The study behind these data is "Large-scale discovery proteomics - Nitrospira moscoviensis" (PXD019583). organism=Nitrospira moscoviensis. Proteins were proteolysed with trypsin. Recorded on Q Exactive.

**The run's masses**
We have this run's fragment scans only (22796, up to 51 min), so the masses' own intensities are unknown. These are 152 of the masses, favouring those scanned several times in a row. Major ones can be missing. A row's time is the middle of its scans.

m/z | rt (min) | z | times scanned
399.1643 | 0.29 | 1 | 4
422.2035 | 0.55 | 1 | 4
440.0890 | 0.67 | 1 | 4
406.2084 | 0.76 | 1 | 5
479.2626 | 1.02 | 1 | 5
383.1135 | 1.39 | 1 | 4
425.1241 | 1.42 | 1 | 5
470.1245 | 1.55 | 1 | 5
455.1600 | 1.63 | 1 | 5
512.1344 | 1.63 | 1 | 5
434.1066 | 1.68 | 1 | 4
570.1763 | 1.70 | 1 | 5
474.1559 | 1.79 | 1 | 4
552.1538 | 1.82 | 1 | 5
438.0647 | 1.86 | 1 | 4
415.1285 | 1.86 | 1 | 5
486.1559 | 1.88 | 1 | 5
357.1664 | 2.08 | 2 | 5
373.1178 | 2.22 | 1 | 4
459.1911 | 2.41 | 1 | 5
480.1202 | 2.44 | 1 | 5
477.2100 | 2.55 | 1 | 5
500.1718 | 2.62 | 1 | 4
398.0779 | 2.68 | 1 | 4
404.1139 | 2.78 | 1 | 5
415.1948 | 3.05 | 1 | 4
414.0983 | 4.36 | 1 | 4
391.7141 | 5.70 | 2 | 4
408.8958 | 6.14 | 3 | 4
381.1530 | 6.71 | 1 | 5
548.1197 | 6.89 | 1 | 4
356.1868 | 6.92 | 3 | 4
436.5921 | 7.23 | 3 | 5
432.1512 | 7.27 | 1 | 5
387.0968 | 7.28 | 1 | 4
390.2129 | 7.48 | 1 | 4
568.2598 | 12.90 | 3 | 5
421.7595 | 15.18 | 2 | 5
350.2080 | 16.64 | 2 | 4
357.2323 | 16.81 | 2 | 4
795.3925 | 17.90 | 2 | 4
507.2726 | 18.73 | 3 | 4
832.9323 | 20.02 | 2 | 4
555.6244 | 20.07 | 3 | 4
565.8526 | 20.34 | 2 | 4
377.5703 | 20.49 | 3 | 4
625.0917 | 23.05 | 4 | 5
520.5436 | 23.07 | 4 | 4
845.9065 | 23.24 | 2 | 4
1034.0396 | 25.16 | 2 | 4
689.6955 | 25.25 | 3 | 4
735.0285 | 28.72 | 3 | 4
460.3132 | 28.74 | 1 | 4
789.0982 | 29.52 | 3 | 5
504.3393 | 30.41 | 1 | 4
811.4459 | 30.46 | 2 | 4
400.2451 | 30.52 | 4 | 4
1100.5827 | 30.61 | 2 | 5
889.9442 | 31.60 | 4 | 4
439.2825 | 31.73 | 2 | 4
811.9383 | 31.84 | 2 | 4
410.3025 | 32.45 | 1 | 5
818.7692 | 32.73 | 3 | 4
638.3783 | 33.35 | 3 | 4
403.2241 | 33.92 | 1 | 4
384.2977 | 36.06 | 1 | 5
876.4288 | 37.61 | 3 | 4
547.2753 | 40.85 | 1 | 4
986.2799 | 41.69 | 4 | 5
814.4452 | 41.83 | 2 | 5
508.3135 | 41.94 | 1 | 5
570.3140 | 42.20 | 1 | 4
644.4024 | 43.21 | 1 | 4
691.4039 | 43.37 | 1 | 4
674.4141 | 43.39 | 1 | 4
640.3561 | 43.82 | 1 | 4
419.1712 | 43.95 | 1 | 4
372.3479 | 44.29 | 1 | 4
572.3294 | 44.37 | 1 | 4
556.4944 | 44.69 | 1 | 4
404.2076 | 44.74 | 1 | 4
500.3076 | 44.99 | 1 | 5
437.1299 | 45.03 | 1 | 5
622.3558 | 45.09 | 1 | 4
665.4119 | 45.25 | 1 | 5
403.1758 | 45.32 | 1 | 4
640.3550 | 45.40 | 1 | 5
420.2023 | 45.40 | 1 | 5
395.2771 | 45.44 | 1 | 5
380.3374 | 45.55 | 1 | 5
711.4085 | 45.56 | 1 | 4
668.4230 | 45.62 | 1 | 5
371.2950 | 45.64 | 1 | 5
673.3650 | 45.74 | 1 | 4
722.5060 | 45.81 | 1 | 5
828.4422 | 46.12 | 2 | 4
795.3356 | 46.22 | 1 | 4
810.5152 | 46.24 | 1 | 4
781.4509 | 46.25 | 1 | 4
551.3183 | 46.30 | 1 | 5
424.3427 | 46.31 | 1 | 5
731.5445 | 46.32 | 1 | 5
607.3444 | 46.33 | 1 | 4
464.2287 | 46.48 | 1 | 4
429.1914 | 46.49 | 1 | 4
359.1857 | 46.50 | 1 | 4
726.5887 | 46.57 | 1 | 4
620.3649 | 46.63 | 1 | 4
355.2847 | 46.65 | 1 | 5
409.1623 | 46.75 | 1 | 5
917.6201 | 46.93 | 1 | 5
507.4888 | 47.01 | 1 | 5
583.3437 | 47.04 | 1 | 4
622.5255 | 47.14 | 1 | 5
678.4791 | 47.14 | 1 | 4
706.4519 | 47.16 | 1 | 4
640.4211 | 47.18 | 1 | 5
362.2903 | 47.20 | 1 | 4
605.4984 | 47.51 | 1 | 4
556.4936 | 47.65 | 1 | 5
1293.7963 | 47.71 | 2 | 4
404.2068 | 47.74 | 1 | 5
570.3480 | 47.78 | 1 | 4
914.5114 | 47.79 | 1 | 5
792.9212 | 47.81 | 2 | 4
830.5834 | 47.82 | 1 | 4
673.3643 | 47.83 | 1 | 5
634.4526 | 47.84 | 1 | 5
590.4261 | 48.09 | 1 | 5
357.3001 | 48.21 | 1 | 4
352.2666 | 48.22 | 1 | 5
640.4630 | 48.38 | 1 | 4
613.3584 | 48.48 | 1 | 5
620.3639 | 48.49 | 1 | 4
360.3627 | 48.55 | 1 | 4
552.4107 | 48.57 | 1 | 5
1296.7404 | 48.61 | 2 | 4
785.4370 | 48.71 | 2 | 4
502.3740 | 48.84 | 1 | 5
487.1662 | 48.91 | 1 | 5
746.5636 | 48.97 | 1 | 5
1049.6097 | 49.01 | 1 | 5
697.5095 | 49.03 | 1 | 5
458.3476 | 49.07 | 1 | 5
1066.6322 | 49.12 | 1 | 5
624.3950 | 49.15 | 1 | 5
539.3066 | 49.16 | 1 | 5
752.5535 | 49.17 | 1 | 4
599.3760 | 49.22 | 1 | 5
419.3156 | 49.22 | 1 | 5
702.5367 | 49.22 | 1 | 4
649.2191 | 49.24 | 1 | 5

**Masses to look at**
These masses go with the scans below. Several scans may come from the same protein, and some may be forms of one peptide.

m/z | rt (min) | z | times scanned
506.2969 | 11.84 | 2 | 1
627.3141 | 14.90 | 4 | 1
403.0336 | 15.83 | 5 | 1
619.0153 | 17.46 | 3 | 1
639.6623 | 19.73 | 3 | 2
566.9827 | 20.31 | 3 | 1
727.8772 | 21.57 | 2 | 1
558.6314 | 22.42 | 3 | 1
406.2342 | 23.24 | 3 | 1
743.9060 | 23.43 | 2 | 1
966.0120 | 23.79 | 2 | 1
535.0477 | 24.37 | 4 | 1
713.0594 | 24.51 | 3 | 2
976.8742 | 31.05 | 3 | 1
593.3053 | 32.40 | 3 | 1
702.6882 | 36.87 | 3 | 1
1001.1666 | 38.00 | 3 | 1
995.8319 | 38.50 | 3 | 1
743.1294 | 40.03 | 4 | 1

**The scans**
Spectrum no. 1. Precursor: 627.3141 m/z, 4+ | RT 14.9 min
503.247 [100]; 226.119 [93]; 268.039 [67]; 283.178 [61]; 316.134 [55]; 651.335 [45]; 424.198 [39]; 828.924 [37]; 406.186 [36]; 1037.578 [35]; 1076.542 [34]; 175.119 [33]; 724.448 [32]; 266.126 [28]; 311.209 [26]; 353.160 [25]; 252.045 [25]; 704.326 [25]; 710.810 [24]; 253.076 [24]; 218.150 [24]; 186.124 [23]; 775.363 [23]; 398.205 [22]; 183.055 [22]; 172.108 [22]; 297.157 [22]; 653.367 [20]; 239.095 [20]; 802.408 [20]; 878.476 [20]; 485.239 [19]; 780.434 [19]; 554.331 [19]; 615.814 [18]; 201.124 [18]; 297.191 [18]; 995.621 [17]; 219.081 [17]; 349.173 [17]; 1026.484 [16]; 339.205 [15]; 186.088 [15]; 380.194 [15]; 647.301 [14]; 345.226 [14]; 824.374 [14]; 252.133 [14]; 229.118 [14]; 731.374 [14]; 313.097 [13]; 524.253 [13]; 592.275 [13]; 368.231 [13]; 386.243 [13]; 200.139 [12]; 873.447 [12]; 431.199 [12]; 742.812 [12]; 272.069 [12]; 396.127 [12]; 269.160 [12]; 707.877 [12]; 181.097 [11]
Call: AGHSAPAKGDLAPGAIPAM[+15.9949]AGGSPGKDS at M+2
Probability correct: 0.99
Peak identities: 349.17 -> y3, 406.19 -> y4, 503.25 -> y5, 647.30 -> y7, 704.33 -> y8, 775.36 -> y9, 266.13 -> b3, 353.16 -> b4, 424.20 -> b5, 592.28 -> b7, 1076.54 -> b12, 615.81 -> b14^2, 651.34 -> b15^2, 707.88 -> b16^2, 485.24 -> y5-H2O, 1026.48 -> y12-CH4SO, 380.19 -> b9-H2O^2, 186.09 -> int. AGG, 226.12 -> int. APG, 283.18 -> int. PGK, 297.16 -> int. APGA, 297.19 -> int. PAK, 316.13 -> int. PAM[+15.9949], 339.21 -> int. LAPG, 368.23 -> int. APAK, 398.21 -> int. PGKD

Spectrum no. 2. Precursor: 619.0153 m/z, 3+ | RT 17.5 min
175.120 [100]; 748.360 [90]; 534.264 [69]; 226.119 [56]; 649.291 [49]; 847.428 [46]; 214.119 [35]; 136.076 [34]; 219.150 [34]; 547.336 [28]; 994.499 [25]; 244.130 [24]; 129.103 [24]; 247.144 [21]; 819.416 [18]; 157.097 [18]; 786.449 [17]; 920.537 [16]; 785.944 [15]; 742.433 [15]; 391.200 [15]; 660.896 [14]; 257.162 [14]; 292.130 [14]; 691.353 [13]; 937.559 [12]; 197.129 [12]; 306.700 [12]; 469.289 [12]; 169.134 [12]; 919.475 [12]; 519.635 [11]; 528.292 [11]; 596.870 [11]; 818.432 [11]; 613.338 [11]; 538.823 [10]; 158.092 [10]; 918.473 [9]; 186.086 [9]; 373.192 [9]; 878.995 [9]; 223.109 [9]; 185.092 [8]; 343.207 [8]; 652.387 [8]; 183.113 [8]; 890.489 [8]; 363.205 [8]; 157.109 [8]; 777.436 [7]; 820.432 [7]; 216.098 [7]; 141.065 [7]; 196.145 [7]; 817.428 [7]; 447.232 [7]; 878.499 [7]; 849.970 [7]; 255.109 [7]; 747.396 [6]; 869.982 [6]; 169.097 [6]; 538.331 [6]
Call: RVGGASYQVPVEIRPAR
Probability correct: 0.60
Close rivals: VGGASYQVPVEIRPARR (0.40)
Peak identities for the first candidate: 175.12 -> y1, 343.21 -> y3, 306.70 -> y5^2, 937.56 -> y8, 469.29 -> y8^2, 849.97 -> y16^2, 528.29 -> b6, 691.35 -> b7, 819.42 -> b8, 918.47 -> b9, 157.11 -> y1-H2O, 158.09 -> y1-NH3, 920.54 -> y8-NH3, 890.49 -> a9, 613.34 -> parent-NH3^3, 186.09 -> int. GGA, 214.12 -> int. VGG, 216.10 -> int. GAS, 136.08 -> imm Y
Likely co-fragmented peptide: GSVFVVDSGNTR (2+, m/z 619.31): 244.13 -> b3, 391.20 -> b4, 447.23 -> y4, 534.26 -> y5, 649.29 -> y6, 748.36 -> y7, 847.43 -> y8, 994.50 -> y9

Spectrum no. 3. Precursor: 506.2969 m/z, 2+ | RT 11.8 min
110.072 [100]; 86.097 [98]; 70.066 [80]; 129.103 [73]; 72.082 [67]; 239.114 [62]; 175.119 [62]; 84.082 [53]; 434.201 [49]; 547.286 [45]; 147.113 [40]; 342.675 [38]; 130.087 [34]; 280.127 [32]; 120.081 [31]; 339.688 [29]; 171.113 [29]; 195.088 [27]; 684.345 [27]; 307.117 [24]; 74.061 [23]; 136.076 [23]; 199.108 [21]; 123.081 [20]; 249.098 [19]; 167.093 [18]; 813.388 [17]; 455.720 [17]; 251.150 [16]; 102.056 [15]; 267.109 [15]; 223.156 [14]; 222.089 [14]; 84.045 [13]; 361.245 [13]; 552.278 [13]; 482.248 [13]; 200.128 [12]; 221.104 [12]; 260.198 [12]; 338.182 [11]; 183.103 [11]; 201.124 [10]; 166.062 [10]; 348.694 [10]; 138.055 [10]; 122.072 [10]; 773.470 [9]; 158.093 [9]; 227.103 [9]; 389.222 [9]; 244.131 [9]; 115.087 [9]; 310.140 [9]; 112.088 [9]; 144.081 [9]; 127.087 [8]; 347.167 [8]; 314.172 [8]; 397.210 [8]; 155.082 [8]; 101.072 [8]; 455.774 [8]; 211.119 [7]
Call: THVDVVTLK
Probability correct: 0.99
Peak identities: 147.11 -> y1, 260.20 -> y2, 361.25 -> y3, 773.47 -> y7, 455.77 -> y8^2, 239.11 -> b2, 338.18 -> b3, 552.28 -> b5, 129.10 -> y1-H2O, 130.09 -> y1-NH3, 221.10 -> b2-H2O, 74.06 -> a1, 211.12 -> a2, 314.17 -> int. VDV, 72.08 -> imm V, 84.08 -> imm K-NH3, 86.10 -> imm L/I, 110.07 -> imm H

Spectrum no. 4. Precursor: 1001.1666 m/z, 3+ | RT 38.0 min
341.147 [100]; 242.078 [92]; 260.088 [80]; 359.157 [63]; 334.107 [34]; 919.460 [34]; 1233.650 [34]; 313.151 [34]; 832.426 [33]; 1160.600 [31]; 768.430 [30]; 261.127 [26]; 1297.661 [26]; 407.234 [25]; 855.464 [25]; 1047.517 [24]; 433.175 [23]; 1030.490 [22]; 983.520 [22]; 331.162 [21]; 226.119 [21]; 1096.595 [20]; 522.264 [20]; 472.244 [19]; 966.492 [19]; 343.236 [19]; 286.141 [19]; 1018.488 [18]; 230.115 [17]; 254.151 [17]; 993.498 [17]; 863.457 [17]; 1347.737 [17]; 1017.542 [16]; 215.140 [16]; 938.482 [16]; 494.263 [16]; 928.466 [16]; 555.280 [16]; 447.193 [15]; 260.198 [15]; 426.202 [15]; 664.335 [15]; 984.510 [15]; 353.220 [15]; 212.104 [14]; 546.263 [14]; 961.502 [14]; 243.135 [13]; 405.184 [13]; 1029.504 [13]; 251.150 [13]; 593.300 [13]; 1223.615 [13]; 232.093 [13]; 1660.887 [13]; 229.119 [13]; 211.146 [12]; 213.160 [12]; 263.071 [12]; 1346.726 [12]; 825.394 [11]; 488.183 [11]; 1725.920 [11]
Call: DGSVIM[+15.9949]GEVIEMSGGLLHIQSPAAADM[+15.9949]IK
Probability correct: 0.50
Close rivals: DGSVIMGEVIEM[+15.9949]SGGLLHIQSPAAADM[+15.9949]IK (0.45)
Peak identities for the first candidate: 260.20 -> y2, 407.23 -> y3, 522.26 -> y4, 593.30 -> y5, 664.34 -> y6, 832.43 -> y8, 919.46 -> y9, 1047.52 -> y10, 1160.60 -> y11, 1297.66 -> y12, 260.09 -> b3, 359.16 -> b4, 472.24 -> b5, 343.24 -> y3-CH4SO, 768.43 -> y8-CH4SO, 855.46 -> y9-CH4SO, 983.52 -> y10-CH4SO, 1029.50 -> y10-H2O, 1030.49 -> y10-NH3, 242.08 -> b3-H2O, 341.15 -> b4-H2O, 555.28 -> b6-CH4SO, 232.09 -> a3, 331.16 -> a4, 213.16 -> int. VI, 215.14 -> int. IE-CO, 229.12 -> int. EV, 243.14 -> int. IE, 251.15 -> int. LH, 261.13 -> int. IM[+15.9949], 263.07 -> int. DM[+15.9949], 286.14 -> int. GEV, 313.15 -> int. QSP, 334.11 -> int. M[+15.9949]GE, 426.20 -> int. PAAAD, 433.18 -> int. M[+15.9949]GEV, 447.19 -> int. IM[+15.9949]GE

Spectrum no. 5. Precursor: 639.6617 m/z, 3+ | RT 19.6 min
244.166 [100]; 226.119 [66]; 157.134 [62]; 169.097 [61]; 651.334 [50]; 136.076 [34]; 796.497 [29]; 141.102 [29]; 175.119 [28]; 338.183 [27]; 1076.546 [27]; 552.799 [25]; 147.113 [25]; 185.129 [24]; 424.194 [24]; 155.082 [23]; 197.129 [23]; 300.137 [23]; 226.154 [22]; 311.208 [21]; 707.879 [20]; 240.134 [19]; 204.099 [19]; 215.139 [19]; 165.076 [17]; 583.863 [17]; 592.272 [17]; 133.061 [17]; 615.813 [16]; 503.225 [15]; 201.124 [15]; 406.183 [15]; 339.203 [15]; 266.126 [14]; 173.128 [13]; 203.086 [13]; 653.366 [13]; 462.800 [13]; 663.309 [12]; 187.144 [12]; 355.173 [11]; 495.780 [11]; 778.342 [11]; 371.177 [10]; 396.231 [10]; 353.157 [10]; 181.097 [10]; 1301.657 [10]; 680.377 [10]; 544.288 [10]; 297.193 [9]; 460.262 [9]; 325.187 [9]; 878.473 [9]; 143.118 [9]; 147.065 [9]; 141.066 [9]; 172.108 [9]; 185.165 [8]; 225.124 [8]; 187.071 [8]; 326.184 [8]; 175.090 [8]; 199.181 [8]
Call: AGHSAPAKGDLAPGAIPAMAGG
Probability correct: 0.99
Peak identities: 133.06 -> y2, 204.10 -> y3, 406.18 -> y5, 503.23 -> y6, 266.13 -> b3, 353.16 -> b4, 424.19 -> b5, 592.27 -> b7, 1076.55 -> b12, 615.81 -> b14^2, 1301.66 -> b15, 651.33 -> b15^2, 707.88 -> b16^2, 226.12 -> int. APG, 240.13 -> int. APA, 297.19 -> int. PAK, 300.14 -> int. PAM, 339.20 -> int. LAPG, 371.18 -> int. PAMA

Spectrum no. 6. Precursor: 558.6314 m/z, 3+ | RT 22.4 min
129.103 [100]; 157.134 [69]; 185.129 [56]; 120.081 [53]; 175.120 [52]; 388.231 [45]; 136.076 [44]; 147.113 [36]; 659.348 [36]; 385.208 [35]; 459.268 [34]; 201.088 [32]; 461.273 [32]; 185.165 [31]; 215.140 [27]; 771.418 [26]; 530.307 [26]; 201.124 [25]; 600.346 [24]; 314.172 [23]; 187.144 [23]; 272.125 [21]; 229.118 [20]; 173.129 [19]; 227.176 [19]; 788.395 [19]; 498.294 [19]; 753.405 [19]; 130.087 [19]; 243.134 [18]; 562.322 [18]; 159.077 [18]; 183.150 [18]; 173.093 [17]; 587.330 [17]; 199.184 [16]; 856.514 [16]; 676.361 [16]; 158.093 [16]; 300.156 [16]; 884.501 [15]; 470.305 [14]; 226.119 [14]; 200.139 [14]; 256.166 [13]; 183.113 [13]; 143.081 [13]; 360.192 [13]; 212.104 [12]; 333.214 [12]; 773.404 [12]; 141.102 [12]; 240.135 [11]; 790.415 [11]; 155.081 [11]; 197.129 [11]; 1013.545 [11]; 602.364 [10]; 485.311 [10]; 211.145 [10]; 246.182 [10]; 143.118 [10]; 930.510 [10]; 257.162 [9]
Call: LAAELLDASNNTGASVK
Probability correct: 0.99
Peak identities: 147.11 -> y1, 246.18 -> y2, 333.21 -> y3, 461.27 -> y5, 562.32 -> y6, 676.36 -> y7, 790.42 -> y8, 185.13 -> b2, 256.17 -> b3, 385.21 -> b4, 498.29 -> b5, 129.10 -> y1-H2O, 130.09 -> y1-NH3, 157.13 -> a2, 272.13 -> int. AAE, 300.16 -> int. LDA, 314.17 -> int. AEL

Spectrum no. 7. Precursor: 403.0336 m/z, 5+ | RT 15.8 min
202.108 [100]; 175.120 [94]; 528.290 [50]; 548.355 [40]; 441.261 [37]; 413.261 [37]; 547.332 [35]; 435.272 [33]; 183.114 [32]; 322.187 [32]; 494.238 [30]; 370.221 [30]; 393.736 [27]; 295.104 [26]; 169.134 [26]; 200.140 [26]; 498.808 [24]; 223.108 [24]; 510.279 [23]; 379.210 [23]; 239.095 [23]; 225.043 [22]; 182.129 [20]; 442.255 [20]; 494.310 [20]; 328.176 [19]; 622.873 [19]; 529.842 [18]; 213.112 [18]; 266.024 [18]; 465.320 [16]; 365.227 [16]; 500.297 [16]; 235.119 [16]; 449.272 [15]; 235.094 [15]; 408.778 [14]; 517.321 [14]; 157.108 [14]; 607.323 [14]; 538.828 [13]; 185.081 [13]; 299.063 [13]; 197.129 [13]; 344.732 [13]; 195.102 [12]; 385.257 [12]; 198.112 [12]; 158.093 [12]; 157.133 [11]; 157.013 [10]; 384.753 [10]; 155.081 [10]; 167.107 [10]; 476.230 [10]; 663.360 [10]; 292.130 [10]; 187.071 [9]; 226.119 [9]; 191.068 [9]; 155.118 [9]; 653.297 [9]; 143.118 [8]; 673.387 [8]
Call: RVGGASYQVPVEIRPARR
Probability correct: 0.99
Peak identities: 175.12 -> y1, 167.11 -> y4^3, 384.75 -> y6^2, 449.27 -> y7^2, 498.81 -> y8^2, 547.33 -> y9^2, 365.23 -> y9^3, 370.22 -> b4, 441.26 -> b5, 528.29 -> b6, 157.11 -> y1-H2O, 158.09 -> y1-NH3, 538.83 -> y9-NH3^2, 510.28 -> b6-H2O, 413.26 -> a5, 500.30 -> a6

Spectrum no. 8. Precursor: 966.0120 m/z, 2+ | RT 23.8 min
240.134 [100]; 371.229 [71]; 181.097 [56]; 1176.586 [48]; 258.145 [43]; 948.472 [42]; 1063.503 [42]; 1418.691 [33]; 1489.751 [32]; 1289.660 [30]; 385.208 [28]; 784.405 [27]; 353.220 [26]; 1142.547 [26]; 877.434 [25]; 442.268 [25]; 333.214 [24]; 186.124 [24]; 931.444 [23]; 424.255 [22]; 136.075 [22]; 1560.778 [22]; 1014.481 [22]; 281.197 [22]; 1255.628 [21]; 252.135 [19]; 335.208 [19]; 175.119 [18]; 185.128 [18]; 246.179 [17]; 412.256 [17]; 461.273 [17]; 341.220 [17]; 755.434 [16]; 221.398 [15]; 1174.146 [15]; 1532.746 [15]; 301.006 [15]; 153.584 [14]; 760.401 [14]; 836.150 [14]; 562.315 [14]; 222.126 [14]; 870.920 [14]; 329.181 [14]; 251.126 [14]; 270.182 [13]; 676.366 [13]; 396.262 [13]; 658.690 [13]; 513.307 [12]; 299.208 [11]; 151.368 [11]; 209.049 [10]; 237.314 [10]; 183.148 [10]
Against scan 6, the neutral mass is about 257.14 Da heavier. The peaks in common include that scan's y2, y3, y5, y6 and y7. Shifted by that mass: that scan's b2 to 442.27 (b4 here), b3 to 513.31 (b5 here), b5 to 755.43 (b7 here).
Call: EKLAAELLDASNNTGASVK
Probability correct: 0.99
Peak identities: 246.18 -> y2, 333.21 -> y3, 461.27 -> y5, 562.32 -> y6, 676.37 -> y7, 877.43 -> y9, 948.47 -> y10, 1063.50 -> y11, 1176.59 -> y12, 1289.66 -> y13, 1418.69 -> y14, 1489.75 -> y15, 1560.78 -> y16, 258.15 -> b2, 371.23 -> b3, 442.27 -> b4, 513.31 -> b5, 755.43 -> b7, 1255.63 -> b12, 931.44 -> y10-NH3, 240.13 -> b2-H2O, 353.22 -> b3-H2O, 424.26 -> b4-H2O, 185.13 -> int. LA, 385.21 -> int. LAAE

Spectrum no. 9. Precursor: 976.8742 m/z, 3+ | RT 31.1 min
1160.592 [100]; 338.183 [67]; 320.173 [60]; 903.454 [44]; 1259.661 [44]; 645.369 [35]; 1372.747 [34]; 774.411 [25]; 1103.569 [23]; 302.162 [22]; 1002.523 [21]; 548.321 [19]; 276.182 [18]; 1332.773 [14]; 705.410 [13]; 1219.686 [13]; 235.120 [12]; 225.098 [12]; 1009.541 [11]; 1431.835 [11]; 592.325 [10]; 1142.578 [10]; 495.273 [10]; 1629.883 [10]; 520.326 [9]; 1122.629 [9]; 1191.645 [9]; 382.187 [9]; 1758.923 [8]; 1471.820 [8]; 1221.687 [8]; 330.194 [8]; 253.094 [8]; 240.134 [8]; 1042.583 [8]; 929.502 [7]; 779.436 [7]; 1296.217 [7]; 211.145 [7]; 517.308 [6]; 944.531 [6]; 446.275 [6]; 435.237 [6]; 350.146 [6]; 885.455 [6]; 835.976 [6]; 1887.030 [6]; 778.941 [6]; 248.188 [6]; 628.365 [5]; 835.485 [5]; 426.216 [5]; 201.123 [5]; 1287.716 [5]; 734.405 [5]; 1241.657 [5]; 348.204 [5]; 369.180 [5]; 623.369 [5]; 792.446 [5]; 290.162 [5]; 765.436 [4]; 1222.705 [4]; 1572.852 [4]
Call: ISHPLPFHLKEGTVLVGTVEEGAAGTLR
Probability correct: 0.99
Peak identities: 446.28 -> y4, 517.31 -> y5, 774.41 -> y8, 903.45 -> y9, 1002.52 -> y10, 1103.57 -> y11, 1160.59 -> y12, 1259.66 -> y13, 1372.75 -> y14, 1471.82 -> y15, 1572.85 -> y16, 1629.88 -> y17, 1758.92 -> y18, 1887.03 -> y19, 1296.22 -> y25^2, 201.12 -> b2, 338.18 -> b3, 435.24 -> b4, 548.32 -> b5, 645.37 -> b6, 792.45 -> b7, 929.50 -> b8, 1042.58 -> b9, 778.94 -> b14^2, 835.49 -> b15^2, 1142.58 -> y12-H2O, 1241.66 -> y13-H2O, 320.17 -> b3-H2O, 520.33 -> a5, 211.15 -> int. PL, 225.10 -> int. SH, 235.12 -> int. HP, 348.20 -> int. HPL, 382.19 -> int. PFH, 495.27 -> int. LPFH, 592.33 -> int. PLPFH, 623.37 -> int. PFHLK, 705.41 -> int. PLPFHL, 779.44 -> b14^2 13C

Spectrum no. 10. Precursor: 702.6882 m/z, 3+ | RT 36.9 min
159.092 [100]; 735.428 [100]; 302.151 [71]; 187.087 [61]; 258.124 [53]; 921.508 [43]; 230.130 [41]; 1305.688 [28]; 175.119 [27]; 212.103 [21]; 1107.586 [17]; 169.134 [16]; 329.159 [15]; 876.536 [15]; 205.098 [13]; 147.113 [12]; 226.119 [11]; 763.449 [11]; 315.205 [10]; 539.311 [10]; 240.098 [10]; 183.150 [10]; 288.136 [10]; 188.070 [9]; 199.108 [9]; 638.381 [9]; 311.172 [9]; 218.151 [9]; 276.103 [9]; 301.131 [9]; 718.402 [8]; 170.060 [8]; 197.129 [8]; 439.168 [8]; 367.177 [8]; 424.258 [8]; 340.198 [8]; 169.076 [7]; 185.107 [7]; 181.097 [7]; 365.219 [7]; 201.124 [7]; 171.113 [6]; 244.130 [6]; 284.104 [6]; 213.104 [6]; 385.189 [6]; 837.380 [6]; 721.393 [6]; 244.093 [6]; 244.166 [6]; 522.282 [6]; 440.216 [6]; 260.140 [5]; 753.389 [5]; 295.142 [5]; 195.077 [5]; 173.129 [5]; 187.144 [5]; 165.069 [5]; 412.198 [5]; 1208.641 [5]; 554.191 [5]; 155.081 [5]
Call: AWAATWNPTWWPVNIHR
Probability correct: 0.98
Peak identities: 175.12 -> y1, 539.31 -> y4, 638.38 -> y5, 735.43 -> y6, 921.51 -> y7, 1107.59 -> y8, 1208.64 -> y9, 1305.69 -> y10, 258.12 -> b2, 329.16 -> b3, 522.28 -> y4-NH3, 718.40 -> y6-NH3, 230.13 -> a2, 169.13 -> int. PV-CO, 171.11 -> int. PT-CO, 181.10 -> int. PT-H2O, 197.13 -> int. PV, 199.11 -> int. PT, 212.10 -> int. NP, 226.12 -> int. AAT-H2O, 244.13 -> int. AAT, 260.14 -> int. TW-CO, 288.14 -> int. TW, 301.13 -> int. WN, 311.17 -> int. PVN, 367.18 -> int. PTW-H2O, 385.19 -> int. PTW, 424.26 -> int. PVNI, 159.09 -> imm W

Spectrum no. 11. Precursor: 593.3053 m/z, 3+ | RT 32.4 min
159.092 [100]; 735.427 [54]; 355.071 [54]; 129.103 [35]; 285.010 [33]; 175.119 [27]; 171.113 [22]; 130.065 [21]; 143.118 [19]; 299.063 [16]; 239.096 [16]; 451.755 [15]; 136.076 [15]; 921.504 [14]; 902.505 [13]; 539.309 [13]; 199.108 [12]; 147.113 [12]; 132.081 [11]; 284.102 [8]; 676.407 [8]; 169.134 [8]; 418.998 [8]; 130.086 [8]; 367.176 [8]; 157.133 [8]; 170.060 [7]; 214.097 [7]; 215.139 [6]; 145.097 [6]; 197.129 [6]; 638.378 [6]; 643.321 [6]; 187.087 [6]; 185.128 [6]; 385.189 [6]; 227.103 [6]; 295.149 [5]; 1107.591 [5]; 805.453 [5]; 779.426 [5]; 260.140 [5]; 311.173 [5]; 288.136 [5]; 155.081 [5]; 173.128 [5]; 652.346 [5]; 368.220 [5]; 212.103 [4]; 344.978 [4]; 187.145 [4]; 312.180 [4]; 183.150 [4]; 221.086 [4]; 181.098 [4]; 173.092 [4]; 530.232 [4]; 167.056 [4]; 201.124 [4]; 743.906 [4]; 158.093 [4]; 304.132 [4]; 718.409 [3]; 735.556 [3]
Compared with scan 10, the neutral mass is about 328.15 Da lighter. Shared peaks include scan 10's y1, y4, y5, y6, y7 and y8.
Call: ATWNPTWWPVNIHR
Probability correct: 0.99
Peak identities: 175.12 -> y1, 312.18 -> y2, 539.31 -> y4, 638.38 -> y5, 735.43 -> y6, 368.22 -> y6^2, 921.50 -> y7, 1107.59 -> y8, 173.09 -> b2, 158.09 -> y1-NH3, 295.15 -> y2-NH3, 718.41 -> y6-NH3, 155.08 -> b2-H2O, 145.10 -> a2, 311.17 -> int. PVN, 367.18 -> int. PTW-H2O, 385.19 -> int. PTW, 159.09 -> imm W

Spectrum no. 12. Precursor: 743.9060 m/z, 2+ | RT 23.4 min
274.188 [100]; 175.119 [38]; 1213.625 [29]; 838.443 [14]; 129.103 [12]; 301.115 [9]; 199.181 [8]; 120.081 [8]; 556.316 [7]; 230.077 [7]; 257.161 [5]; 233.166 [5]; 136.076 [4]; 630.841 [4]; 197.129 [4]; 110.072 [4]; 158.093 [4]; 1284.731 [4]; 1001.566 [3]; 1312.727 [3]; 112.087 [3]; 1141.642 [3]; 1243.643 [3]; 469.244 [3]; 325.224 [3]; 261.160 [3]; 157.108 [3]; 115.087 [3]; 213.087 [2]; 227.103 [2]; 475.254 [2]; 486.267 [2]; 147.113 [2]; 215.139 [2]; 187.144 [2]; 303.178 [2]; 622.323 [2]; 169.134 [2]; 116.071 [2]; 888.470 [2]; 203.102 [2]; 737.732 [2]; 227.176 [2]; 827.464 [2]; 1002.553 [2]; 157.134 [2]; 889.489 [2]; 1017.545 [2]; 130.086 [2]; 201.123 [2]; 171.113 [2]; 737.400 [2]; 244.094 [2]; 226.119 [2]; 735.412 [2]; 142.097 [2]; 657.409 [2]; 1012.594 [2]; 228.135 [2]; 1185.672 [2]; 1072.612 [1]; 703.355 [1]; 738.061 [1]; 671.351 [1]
Call: FLDQREVLPDVR
Probability correct: 0.99
Peak identities: 175.12 -> y1, 274.19 -> y2, 486.27 -> y4, 827.46 -> y7, 556.32 -> y9^2, 261.16 -> b2, 1213.63 -> b10, 157.11 -> y1-H2O, 158.09 -> y1-NH3, 257.16 -> y2-NH3, 469.24 -> y4-NH3, 233.17 -> a2, 213.09 -> int. PD, 244.09 -> int. DQ, 112.09 -> imm R-NH3, 120.08 -> imm F

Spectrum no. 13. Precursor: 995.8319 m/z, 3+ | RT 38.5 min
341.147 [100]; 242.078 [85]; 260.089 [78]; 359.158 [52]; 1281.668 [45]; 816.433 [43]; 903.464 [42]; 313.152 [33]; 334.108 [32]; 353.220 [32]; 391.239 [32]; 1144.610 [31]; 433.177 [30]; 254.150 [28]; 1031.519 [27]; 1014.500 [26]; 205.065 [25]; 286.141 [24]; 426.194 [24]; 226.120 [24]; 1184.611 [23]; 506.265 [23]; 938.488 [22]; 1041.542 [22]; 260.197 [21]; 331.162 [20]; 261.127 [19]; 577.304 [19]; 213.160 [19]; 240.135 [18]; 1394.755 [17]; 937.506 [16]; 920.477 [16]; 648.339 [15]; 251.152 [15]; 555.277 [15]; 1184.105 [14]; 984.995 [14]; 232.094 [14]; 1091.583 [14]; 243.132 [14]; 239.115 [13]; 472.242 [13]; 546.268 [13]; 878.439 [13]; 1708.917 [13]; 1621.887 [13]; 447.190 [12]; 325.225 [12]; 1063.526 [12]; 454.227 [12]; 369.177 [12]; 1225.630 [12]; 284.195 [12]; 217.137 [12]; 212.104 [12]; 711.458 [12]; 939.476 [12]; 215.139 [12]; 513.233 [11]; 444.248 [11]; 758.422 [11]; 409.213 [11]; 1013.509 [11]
Call: DGSVIM[+15.9949]GEVIEMSGGLLHIQSPAAADMIK
Probability correct: 0.99
Peak identities: 260.20 -> y2, 391.24 -> y3, 506.27 -> y4, 577.30 -> y5, 648.34 -> y6, 816.43 -> y8, 903.46 -> y9, 1031.52 -> y10, 1144.61 -> y11, 1281.67 -> y12, 1394.76 -> y13, 1621.89 -> y16, 1708.92 -> y17, 920.48 -> y18^2, 985.00 -> y19^2, 1041.54 -> y20^2, 1184.11 -> y23^2, 938.49 -> y27^3, 260.09 -> b3, 359.16 -> b4, 472.24 -> b5, 1013.51 -> y10-H2O, 1014.50 -> y10-NH3, 242.08 -> b3-H2O, 341.15 -> b4-H2O, 454.23 -> b5-H2O, 555.28 -> b6-CH4SO, 232.09 -> a3, 331.16 -> a4, 444.25 -> a5, 205.07 -> int. M[+15.9949]G, 213.16 -> int. VI, 215.14 -> int. IE-CO, 240.14 -> int. PAA, 243.13 -> int. IE, 251.15 -> int. LH, 261.13 -> int. IM[+15.9949], 284.20 -> int. GLL, 286.14 -> int. GEV, 313.15 -> int. QSP, 334.11 -> int. M[+15.9949]GE, 433.18 -> int. M[+15.9949]GEV, 447.19 -> int. IM[+15.9949]GE, 1184.61 -> y23^2 13C

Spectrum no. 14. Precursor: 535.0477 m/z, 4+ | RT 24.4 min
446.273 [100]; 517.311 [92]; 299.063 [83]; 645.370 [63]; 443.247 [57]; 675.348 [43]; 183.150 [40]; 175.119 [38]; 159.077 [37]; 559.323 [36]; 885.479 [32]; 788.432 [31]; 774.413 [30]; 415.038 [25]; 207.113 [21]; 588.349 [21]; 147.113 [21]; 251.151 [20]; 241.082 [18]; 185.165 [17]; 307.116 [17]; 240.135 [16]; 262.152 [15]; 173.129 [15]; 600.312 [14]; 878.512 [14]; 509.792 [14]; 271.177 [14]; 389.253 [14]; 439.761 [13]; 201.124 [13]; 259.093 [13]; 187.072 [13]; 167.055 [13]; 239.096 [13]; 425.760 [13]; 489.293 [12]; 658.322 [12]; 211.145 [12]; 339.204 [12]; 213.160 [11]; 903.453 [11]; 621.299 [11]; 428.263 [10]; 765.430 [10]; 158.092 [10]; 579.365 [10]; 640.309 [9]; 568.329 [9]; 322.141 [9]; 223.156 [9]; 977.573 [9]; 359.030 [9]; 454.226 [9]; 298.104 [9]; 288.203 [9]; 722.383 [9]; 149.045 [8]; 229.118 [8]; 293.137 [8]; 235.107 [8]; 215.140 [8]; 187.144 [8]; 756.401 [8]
Compared with scan 9, the neutral mass is about 791.44 Da lighter. Recurring here: that scan's y4, y5, y8 and y9. Moved by the same mass, divided by the ion's charge: that scan's b9 to 251.15 (b2 here), b15^2 to 439.76 (b8^2 here).
Call: HLKEGTVLVGTVEEGAAGTLR
Probability correct: 0.99
Peak identities: 175.12 -> y1, 288.20 -> y2, 389.25 -> y3, 446.27 -> y4, 517.31 -> y5, 588.35 -> y6, 645.37 -> y7, 774.41 -> y8, 903.45 -> y9, 251.15 -> b2, 765.43 -> b7, 878.51 -> b8, 439.76 -> b8^2, 977.57 -> b9, 489.29 -> b9^2, 568.33 -> b11^2, 158.09 -> y1-NH3, 271.18 -> y2-NH3, 428.26 -> y4-H2O, 756.40 -> y8-H2O, 559.32 -> b11-H2O^2, 223.16 -> a2, 159.08 -> int. GT, 173.13 -> int. TV-CO, 185.17 -> int. VL-CO, 187.07 -> int. EG, 187.14 -> int. TL-CO, 201.12 -> int. TV, 213.16 -> int. VL, 215.14 -> int. TL, 229.12 -> int. VE, 241.08 -> int. EE-H2O, 259.09 -> int. EE

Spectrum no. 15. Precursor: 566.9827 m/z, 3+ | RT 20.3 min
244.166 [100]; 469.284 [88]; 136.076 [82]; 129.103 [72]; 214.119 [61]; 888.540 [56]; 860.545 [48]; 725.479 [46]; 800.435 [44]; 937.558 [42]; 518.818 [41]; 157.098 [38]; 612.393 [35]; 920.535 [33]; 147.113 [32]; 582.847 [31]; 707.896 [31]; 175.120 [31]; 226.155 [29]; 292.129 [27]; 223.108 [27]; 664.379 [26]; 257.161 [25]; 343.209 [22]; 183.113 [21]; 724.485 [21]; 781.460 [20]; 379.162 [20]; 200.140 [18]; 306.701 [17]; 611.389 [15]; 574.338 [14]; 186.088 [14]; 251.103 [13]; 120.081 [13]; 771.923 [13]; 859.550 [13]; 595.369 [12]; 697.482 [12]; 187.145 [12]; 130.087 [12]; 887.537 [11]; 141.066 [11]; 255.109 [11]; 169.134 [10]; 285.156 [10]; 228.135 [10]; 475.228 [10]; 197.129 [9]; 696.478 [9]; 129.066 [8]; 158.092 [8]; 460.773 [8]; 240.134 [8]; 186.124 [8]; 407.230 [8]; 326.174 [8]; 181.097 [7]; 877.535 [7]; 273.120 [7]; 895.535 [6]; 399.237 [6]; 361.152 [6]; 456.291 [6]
Call: VGGASYQVPVEIRPAR
Probability correct: 0.99
Peak identities: 175.12 -> y1, 343.21 -> y3, 612.39 -> y5, 306.70 -> y5^2, 937.56 -> y8, 469.28 -> y8^2, 518.82 -> y9^2, 582.85 -> y10^2, 664.38 -> y11^2, 707.90 -> y12^2, 771.92 -> y14^2, 800.44 -> y15^2, 157.10 -> b2, 214.12 -> b3, 285.16 -> b4, 158.09 -> y1-NH3, 595.37 -> y5-NH3, 920.54 -> y8-NH3, 460.77 -> y8-NH3^2, 574.34 -> y10-NH3^2, 129.10 -> a2, 186.12 -> a3, 257.16 -> a4, 129.07 -> int. GA, 169.13 -> int. VP-CO, 186.09 -> int. GGA, 197.13 -> int. VP, 200.14 -> int. QV-CO, 223.11 -> int. SY-CO, 228.14 -> int. QV, 251.10 -> int. SY, 273.12 -> int. GGAS, 292.13 -> int. YQ, 326.17 -> int. PVE, 361.15 -> int. SYQ-H2O, 379.16 -> int. SYQ, 136.08 -> imm Y
Likely co-fragmented peptide: RIEIVLYPK (2+, m/z 565.85): 147.11 -> y1, 244.17 -> y2, 399.24 -> b3, 407.23 -> y3, 611.39 -> b5, 887.54 -> b7

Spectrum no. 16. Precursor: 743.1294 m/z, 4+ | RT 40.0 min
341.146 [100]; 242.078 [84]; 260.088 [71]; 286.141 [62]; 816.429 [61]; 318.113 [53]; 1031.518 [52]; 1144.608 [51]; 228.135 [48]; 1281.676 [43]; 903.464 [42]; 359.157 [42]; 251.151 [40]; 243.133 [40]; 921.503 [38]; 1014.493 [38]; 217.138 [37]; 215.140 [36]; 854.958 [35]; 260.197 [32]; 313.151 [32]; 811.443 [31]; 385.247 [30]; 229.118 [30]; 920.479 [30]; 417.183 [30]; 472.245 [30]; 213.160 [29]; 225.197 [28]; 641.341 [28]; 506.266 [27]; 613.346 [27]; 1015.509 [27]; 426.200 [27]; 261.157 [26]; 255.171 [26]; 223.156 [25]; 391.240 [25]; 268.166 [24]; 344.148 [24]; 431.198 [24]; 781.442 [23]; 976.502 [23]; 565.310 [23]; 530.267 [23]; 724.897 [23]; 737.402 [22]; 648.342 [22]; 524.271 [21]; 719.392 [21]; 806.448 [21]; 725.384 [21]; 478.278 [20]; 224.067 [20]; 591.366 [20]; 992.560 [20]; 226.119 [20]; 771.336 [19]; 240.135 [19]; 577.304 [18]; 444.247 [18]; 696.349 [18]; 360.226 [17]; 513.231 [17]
Relative to scan 13, the neutral mass is about 15.99 Da lighter. Recurring here: that scan's y5, y6, y8, y9, y10, y11, y12 and y18^2.
Call: DGSVIMGEVIEMSGGLLHIQSPAAADMIK
Probability correct: 0.99
Peak identities: 260.20 -> y2, 391.24 -> y3, 506.27 -> y4, 577.30 -> y5, 648.34 -> y6, 816.43 -> y8, 903.46 -> y9, 1031.52 -> y10, 1144.61 -> y11, 1281.68 -> y12, 641.34 -> y12^2, 811.44 -> y16^2, 854.96 -> y17^2, 920.48 -> y18^2, 260.09 -> b3, 359.16 -> b4, 472.25 -> b5, 1014.49 -> y10-NH3, 976.50 -> y19-NH3^2, 242.08 -> b3-H2O, 341.15 -> b4-H2O, 771.34 -> b8-H2O, 444.25 -> a5, 213.16 -> int. VI, 215.14 -> int. IE-CO, 223.16 -> int. LH-CO, 228.14 -> int. GGL, 229.12 -> int. EV, 240.14 -> int. PAA, 243.13 -> int. IE, 251.15 -> int. LH, 286.14 -> int. GEV, 313.15 -> int. QSP, 318.11 -> int. MGE, 417.18 -> int. MGEV, 426.20 -> int. PAAAD, 431.20 -> int. IMGE

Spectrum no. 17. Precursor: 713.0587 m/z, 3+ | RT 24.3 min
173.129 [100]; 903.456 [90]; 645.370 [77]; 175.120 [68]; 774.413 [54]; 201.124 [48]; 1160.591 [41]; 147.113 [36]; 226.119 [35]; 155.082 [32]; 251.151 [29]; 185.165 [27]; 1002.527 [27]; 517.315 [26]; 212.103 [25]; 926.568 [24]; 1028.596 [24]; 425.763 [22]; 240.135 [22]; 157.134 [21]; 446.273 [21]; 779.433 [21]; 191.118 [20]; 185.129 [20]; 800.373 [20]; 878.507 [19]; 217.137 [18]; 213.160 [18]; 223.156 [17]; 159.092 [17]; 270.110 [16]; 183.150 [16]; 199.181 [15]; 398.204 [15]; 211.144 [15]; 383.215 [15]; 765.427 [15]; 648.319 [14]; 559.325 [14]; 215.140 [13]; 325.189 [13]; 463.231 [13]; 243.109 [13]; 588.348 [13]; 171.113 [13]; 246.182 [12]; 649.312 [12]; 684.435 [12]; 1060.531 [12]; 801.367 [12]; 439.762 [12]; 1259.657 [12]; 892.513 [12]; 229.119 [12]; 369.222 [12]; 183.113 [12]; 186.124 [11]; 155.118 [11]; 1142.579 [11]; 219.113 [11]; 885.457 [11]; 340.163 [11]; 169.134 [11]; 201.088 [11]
The same neutral mass as scan 14, in a different charge state and at about the same time. Recurring here: scan 14's b8^2, y1, y4, y5, y6, y7, y8 and y9.
Call: HLKEGTVLVGTVEEGAAGTLR
Probability correct: 0.99
Peak identities: 175.12 -> y1, 446.27 -> y4, 517.32 -> y5, 588.35 -> y6, 645.37 -> y7, 774.41 -> y8, 903.46 -> y9, 1002.53 -> y10, 1160.59 -> y12, 1259.66 -> y13, 251.15 -> b2, 765.43 -> b7, 383.22 -> b7^2, 878.51 -> b8, 439.76 -> b8^2, 186.12 -> y3-H2O^2, 1142.58 -> y12-H2O, 559.33 -> b11-H2O^2, 223.16 -> a2, 173.13 -> int. TV-CO, 183.11 -> int. TV-H2O, 185.17 -> int. VL-CO, 201.12 -> int. TV, 213.16 -> int. VL, 215.14 -> int. TL, 229.12 -> int. VE

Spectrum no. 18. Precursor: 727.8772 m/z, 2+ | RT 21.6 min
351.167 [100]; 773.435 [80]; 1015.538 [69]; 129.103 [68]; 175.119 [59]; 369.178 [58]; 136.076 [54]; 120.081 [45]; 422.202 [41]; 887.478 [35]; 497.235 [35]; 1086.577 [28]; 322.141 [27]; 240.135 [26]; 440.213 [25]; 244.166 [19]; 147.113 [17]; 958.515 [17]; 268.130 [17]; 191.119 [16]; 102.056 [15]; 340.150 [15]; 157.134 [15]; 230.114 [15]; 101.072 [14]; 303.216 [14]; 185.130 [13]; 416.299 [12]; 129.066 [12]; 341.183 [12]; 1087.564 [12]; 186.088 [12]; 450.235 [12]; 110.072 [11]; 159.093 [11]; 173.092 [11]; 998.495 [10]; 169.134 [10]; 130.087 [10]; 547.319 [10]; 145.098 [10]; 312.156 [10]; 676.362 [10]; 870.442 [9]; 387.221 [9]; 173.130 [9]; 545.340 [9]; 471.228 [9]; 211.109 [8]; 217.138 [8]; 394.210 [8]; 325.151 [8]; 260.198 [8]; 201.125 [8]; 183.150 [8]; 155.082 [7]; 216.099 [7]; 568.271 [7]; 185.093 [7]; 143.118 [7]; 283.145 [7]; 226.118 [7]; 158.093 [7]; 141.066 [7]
Call: APAAGEANLAVWER
Probability correct: 0.80
Peak identities: 175.12 -> y1, 773.44 -> y6, 887.48 -> y7, 958.52 -> y8, 1087.56 -> y9, 240.14 -> b3, 497.24 -> b6, 568.27 -> b7, 158.09 -> y1-NH3, 870.44 -> y7-NH3, 102.06 -> imm E, 159.09 -> imm W

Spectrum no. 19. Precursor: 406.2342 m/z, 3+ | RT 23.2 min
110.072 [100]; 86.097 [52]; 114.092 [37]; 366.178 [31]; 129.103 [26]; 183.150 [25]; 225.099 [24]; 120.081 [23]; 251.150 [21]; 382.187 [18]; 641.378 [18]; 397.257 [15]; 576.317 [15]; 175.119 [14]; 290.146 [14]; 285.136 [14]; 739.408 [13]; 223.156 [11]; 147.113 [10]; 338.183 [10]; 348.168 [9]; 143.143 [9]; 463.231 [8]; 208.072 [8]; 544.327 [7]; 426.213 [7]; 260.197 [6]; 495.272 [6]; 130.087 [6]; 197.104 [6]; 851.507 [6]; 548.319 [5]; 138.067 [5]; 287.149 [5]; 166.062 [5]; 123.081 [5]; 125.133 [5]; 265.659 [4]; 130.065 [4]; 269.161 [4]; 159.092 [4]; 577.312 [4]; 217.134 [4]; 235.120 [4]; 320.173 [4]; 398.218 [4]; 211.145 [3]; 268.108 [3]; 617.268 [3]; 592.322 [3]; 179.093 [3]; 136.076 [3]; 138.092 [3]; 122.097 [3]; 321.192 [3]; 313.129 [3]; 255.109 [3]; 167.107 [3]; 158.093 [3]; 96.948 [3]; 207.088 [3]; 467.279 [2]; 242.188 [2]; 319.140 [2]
Call: [+27.9949]-ISHPLPFHLK
Probability correct: 0.75
Close rivals: IS[+27.9949]HPLPFHLK (0.15)
Peak identities for the first candidate: 147.11 -> y1, 260.20 -> y2, 397.26 -> y3, 544.33 -> y4, 641.38 -> y5, 321.19 -> y5^2, 366.18 -> b3, 463.23 -> b4, 576.32 -> b5, 129.10 -> y1-H2O, 130.09 -> y1-NH3, 242.19 -> y2-H2O, 348.17 -> b3-H2O, 114.09 -> a1, 338.18 -> a3, 548.32 -> a5, 183.15 -> int. PL-CO, 197.10 -> int. SH-CO, 207.09 -> int. SH-H2O, 211.15 -> int. PL, 223.16 -> int. HL-CO, 225.10 -> int. SH, 235.12 -> int. HP, 251.15 -> int. HL, 285.14 -> int. FH, 382.19 -> int. PFH, 398.22 -> int. FHL, 495.27 -> int. LPFH, 592.32 -> int. PLPFH, 86.10 -> imm L/I, 110.07 -> imm H, 120.08 -> imm F

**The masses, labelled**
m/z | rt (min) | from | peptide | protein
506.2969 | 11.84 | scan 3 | THVDVVTLK | DUF481 domain-containing protein (A0A0K2G6T4)
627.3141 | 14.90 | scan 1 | AGHSAPAKGDLAPGAIPAM[+15.9949]AGGSPGKDS at M+2 | Uncharacterized protein (A0A0K2G889)
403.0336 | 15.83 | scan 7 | RVGGASYQVPVEIRPARR | rpsG
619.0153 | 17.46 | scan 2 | RVGGASYQVPVEIRPAR (uncertain) | rpsG, if the peptide is right
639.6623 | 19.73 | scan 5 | AGHSAPAKGDLAPGAIPAMAGG | Uncharacterized protein (A0A0K2G889)
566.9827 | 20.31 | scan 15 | VGGASYQVPVEIRPAR | rpsG
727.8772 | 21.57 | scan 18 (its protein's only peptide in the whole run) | APAAGEANLAVWER (uncertain) | Uncharacterized protein (A0A0K2GAB3), if the peptide is right (rests on one peptide)
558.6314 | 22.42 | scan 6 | LAAELLDASNNTGASVK | rpsG
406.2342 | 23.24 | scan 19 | [+27.9949]-ISHPLPFHLK (site uncertain) | DUF481 domain-containing protein (A0A0K2G6T4)
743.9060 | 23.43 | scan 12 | FLDQREVLPDVR | rpsG
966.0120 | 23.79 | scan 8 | EKLAAELLDASNNTGASVK | rpsG
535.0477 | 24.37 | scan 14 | HLKEGTVLVGTVEEGAAGTLR | DUF481 domain-containing protein (A0A0K2G6T4)
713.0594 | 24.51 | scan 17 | HLKEGTVLVGTVEEGAAGTLR | DUF481 domain-containing protein (A0A0K2G6T4)
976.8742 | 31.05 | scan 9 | ISHPLPFHLKEGTVLVGTVEEGAAGTLR | DUF481 domain-containing protein (A0A0K2G6T4)
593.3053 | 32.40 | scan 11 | ATWNPTWWPVNIHR | Uncharacterized protein (A0A0K2G889)
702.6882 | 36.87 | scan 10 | AWAATWNPTWWPVNIHR | Uncharacterized protein (A0A0K2G889)
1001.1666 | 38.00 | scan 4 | DGSVIM[+15.9949]GEVIEMSGGLLHIQSPAAADM[+15.9949]IK (site uncertain) | DUF481 domain-containing protein (A0A0K2G6T4)
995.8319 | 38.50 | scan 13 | DGSVIM[+15.9949]GEVIEMSGGLLHIQSPAAADMIK | DUF481 domain-containing protein (A0A0K2G6T4)
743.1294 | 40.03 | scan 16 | DGSVIMGEVIEMSGGLLHIQSPAAADMIK | DUF481 domain-containing protein (A0A0K2G6T4)

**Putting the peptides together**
- Scans 1, 5, 10 and 11: 4 peptides of Uncharacterized protein (NITMOv2_0737, A0A0K2G889). These scans cover residues 215-231 and 584-611 of its 611 residues.
- Scans 3, 4, 9, 13, 14, 16, 17 and 19: 5 peptides of DUF481 domain-containing protein (NITMOv2_0200, A0A0K2G6T4). These scans cover residues 25-62 and 73-100 of its 356 residues.
- Scans 6, 7, 8, 12 and 15: 5 peptides of Small ribosomal subunit protein uS7 (rpsG, A0A0K2G9L3). These scans cover residues 6-17, 79-96 and 118-136 of its 156 residues. Scan 2 may belong here too.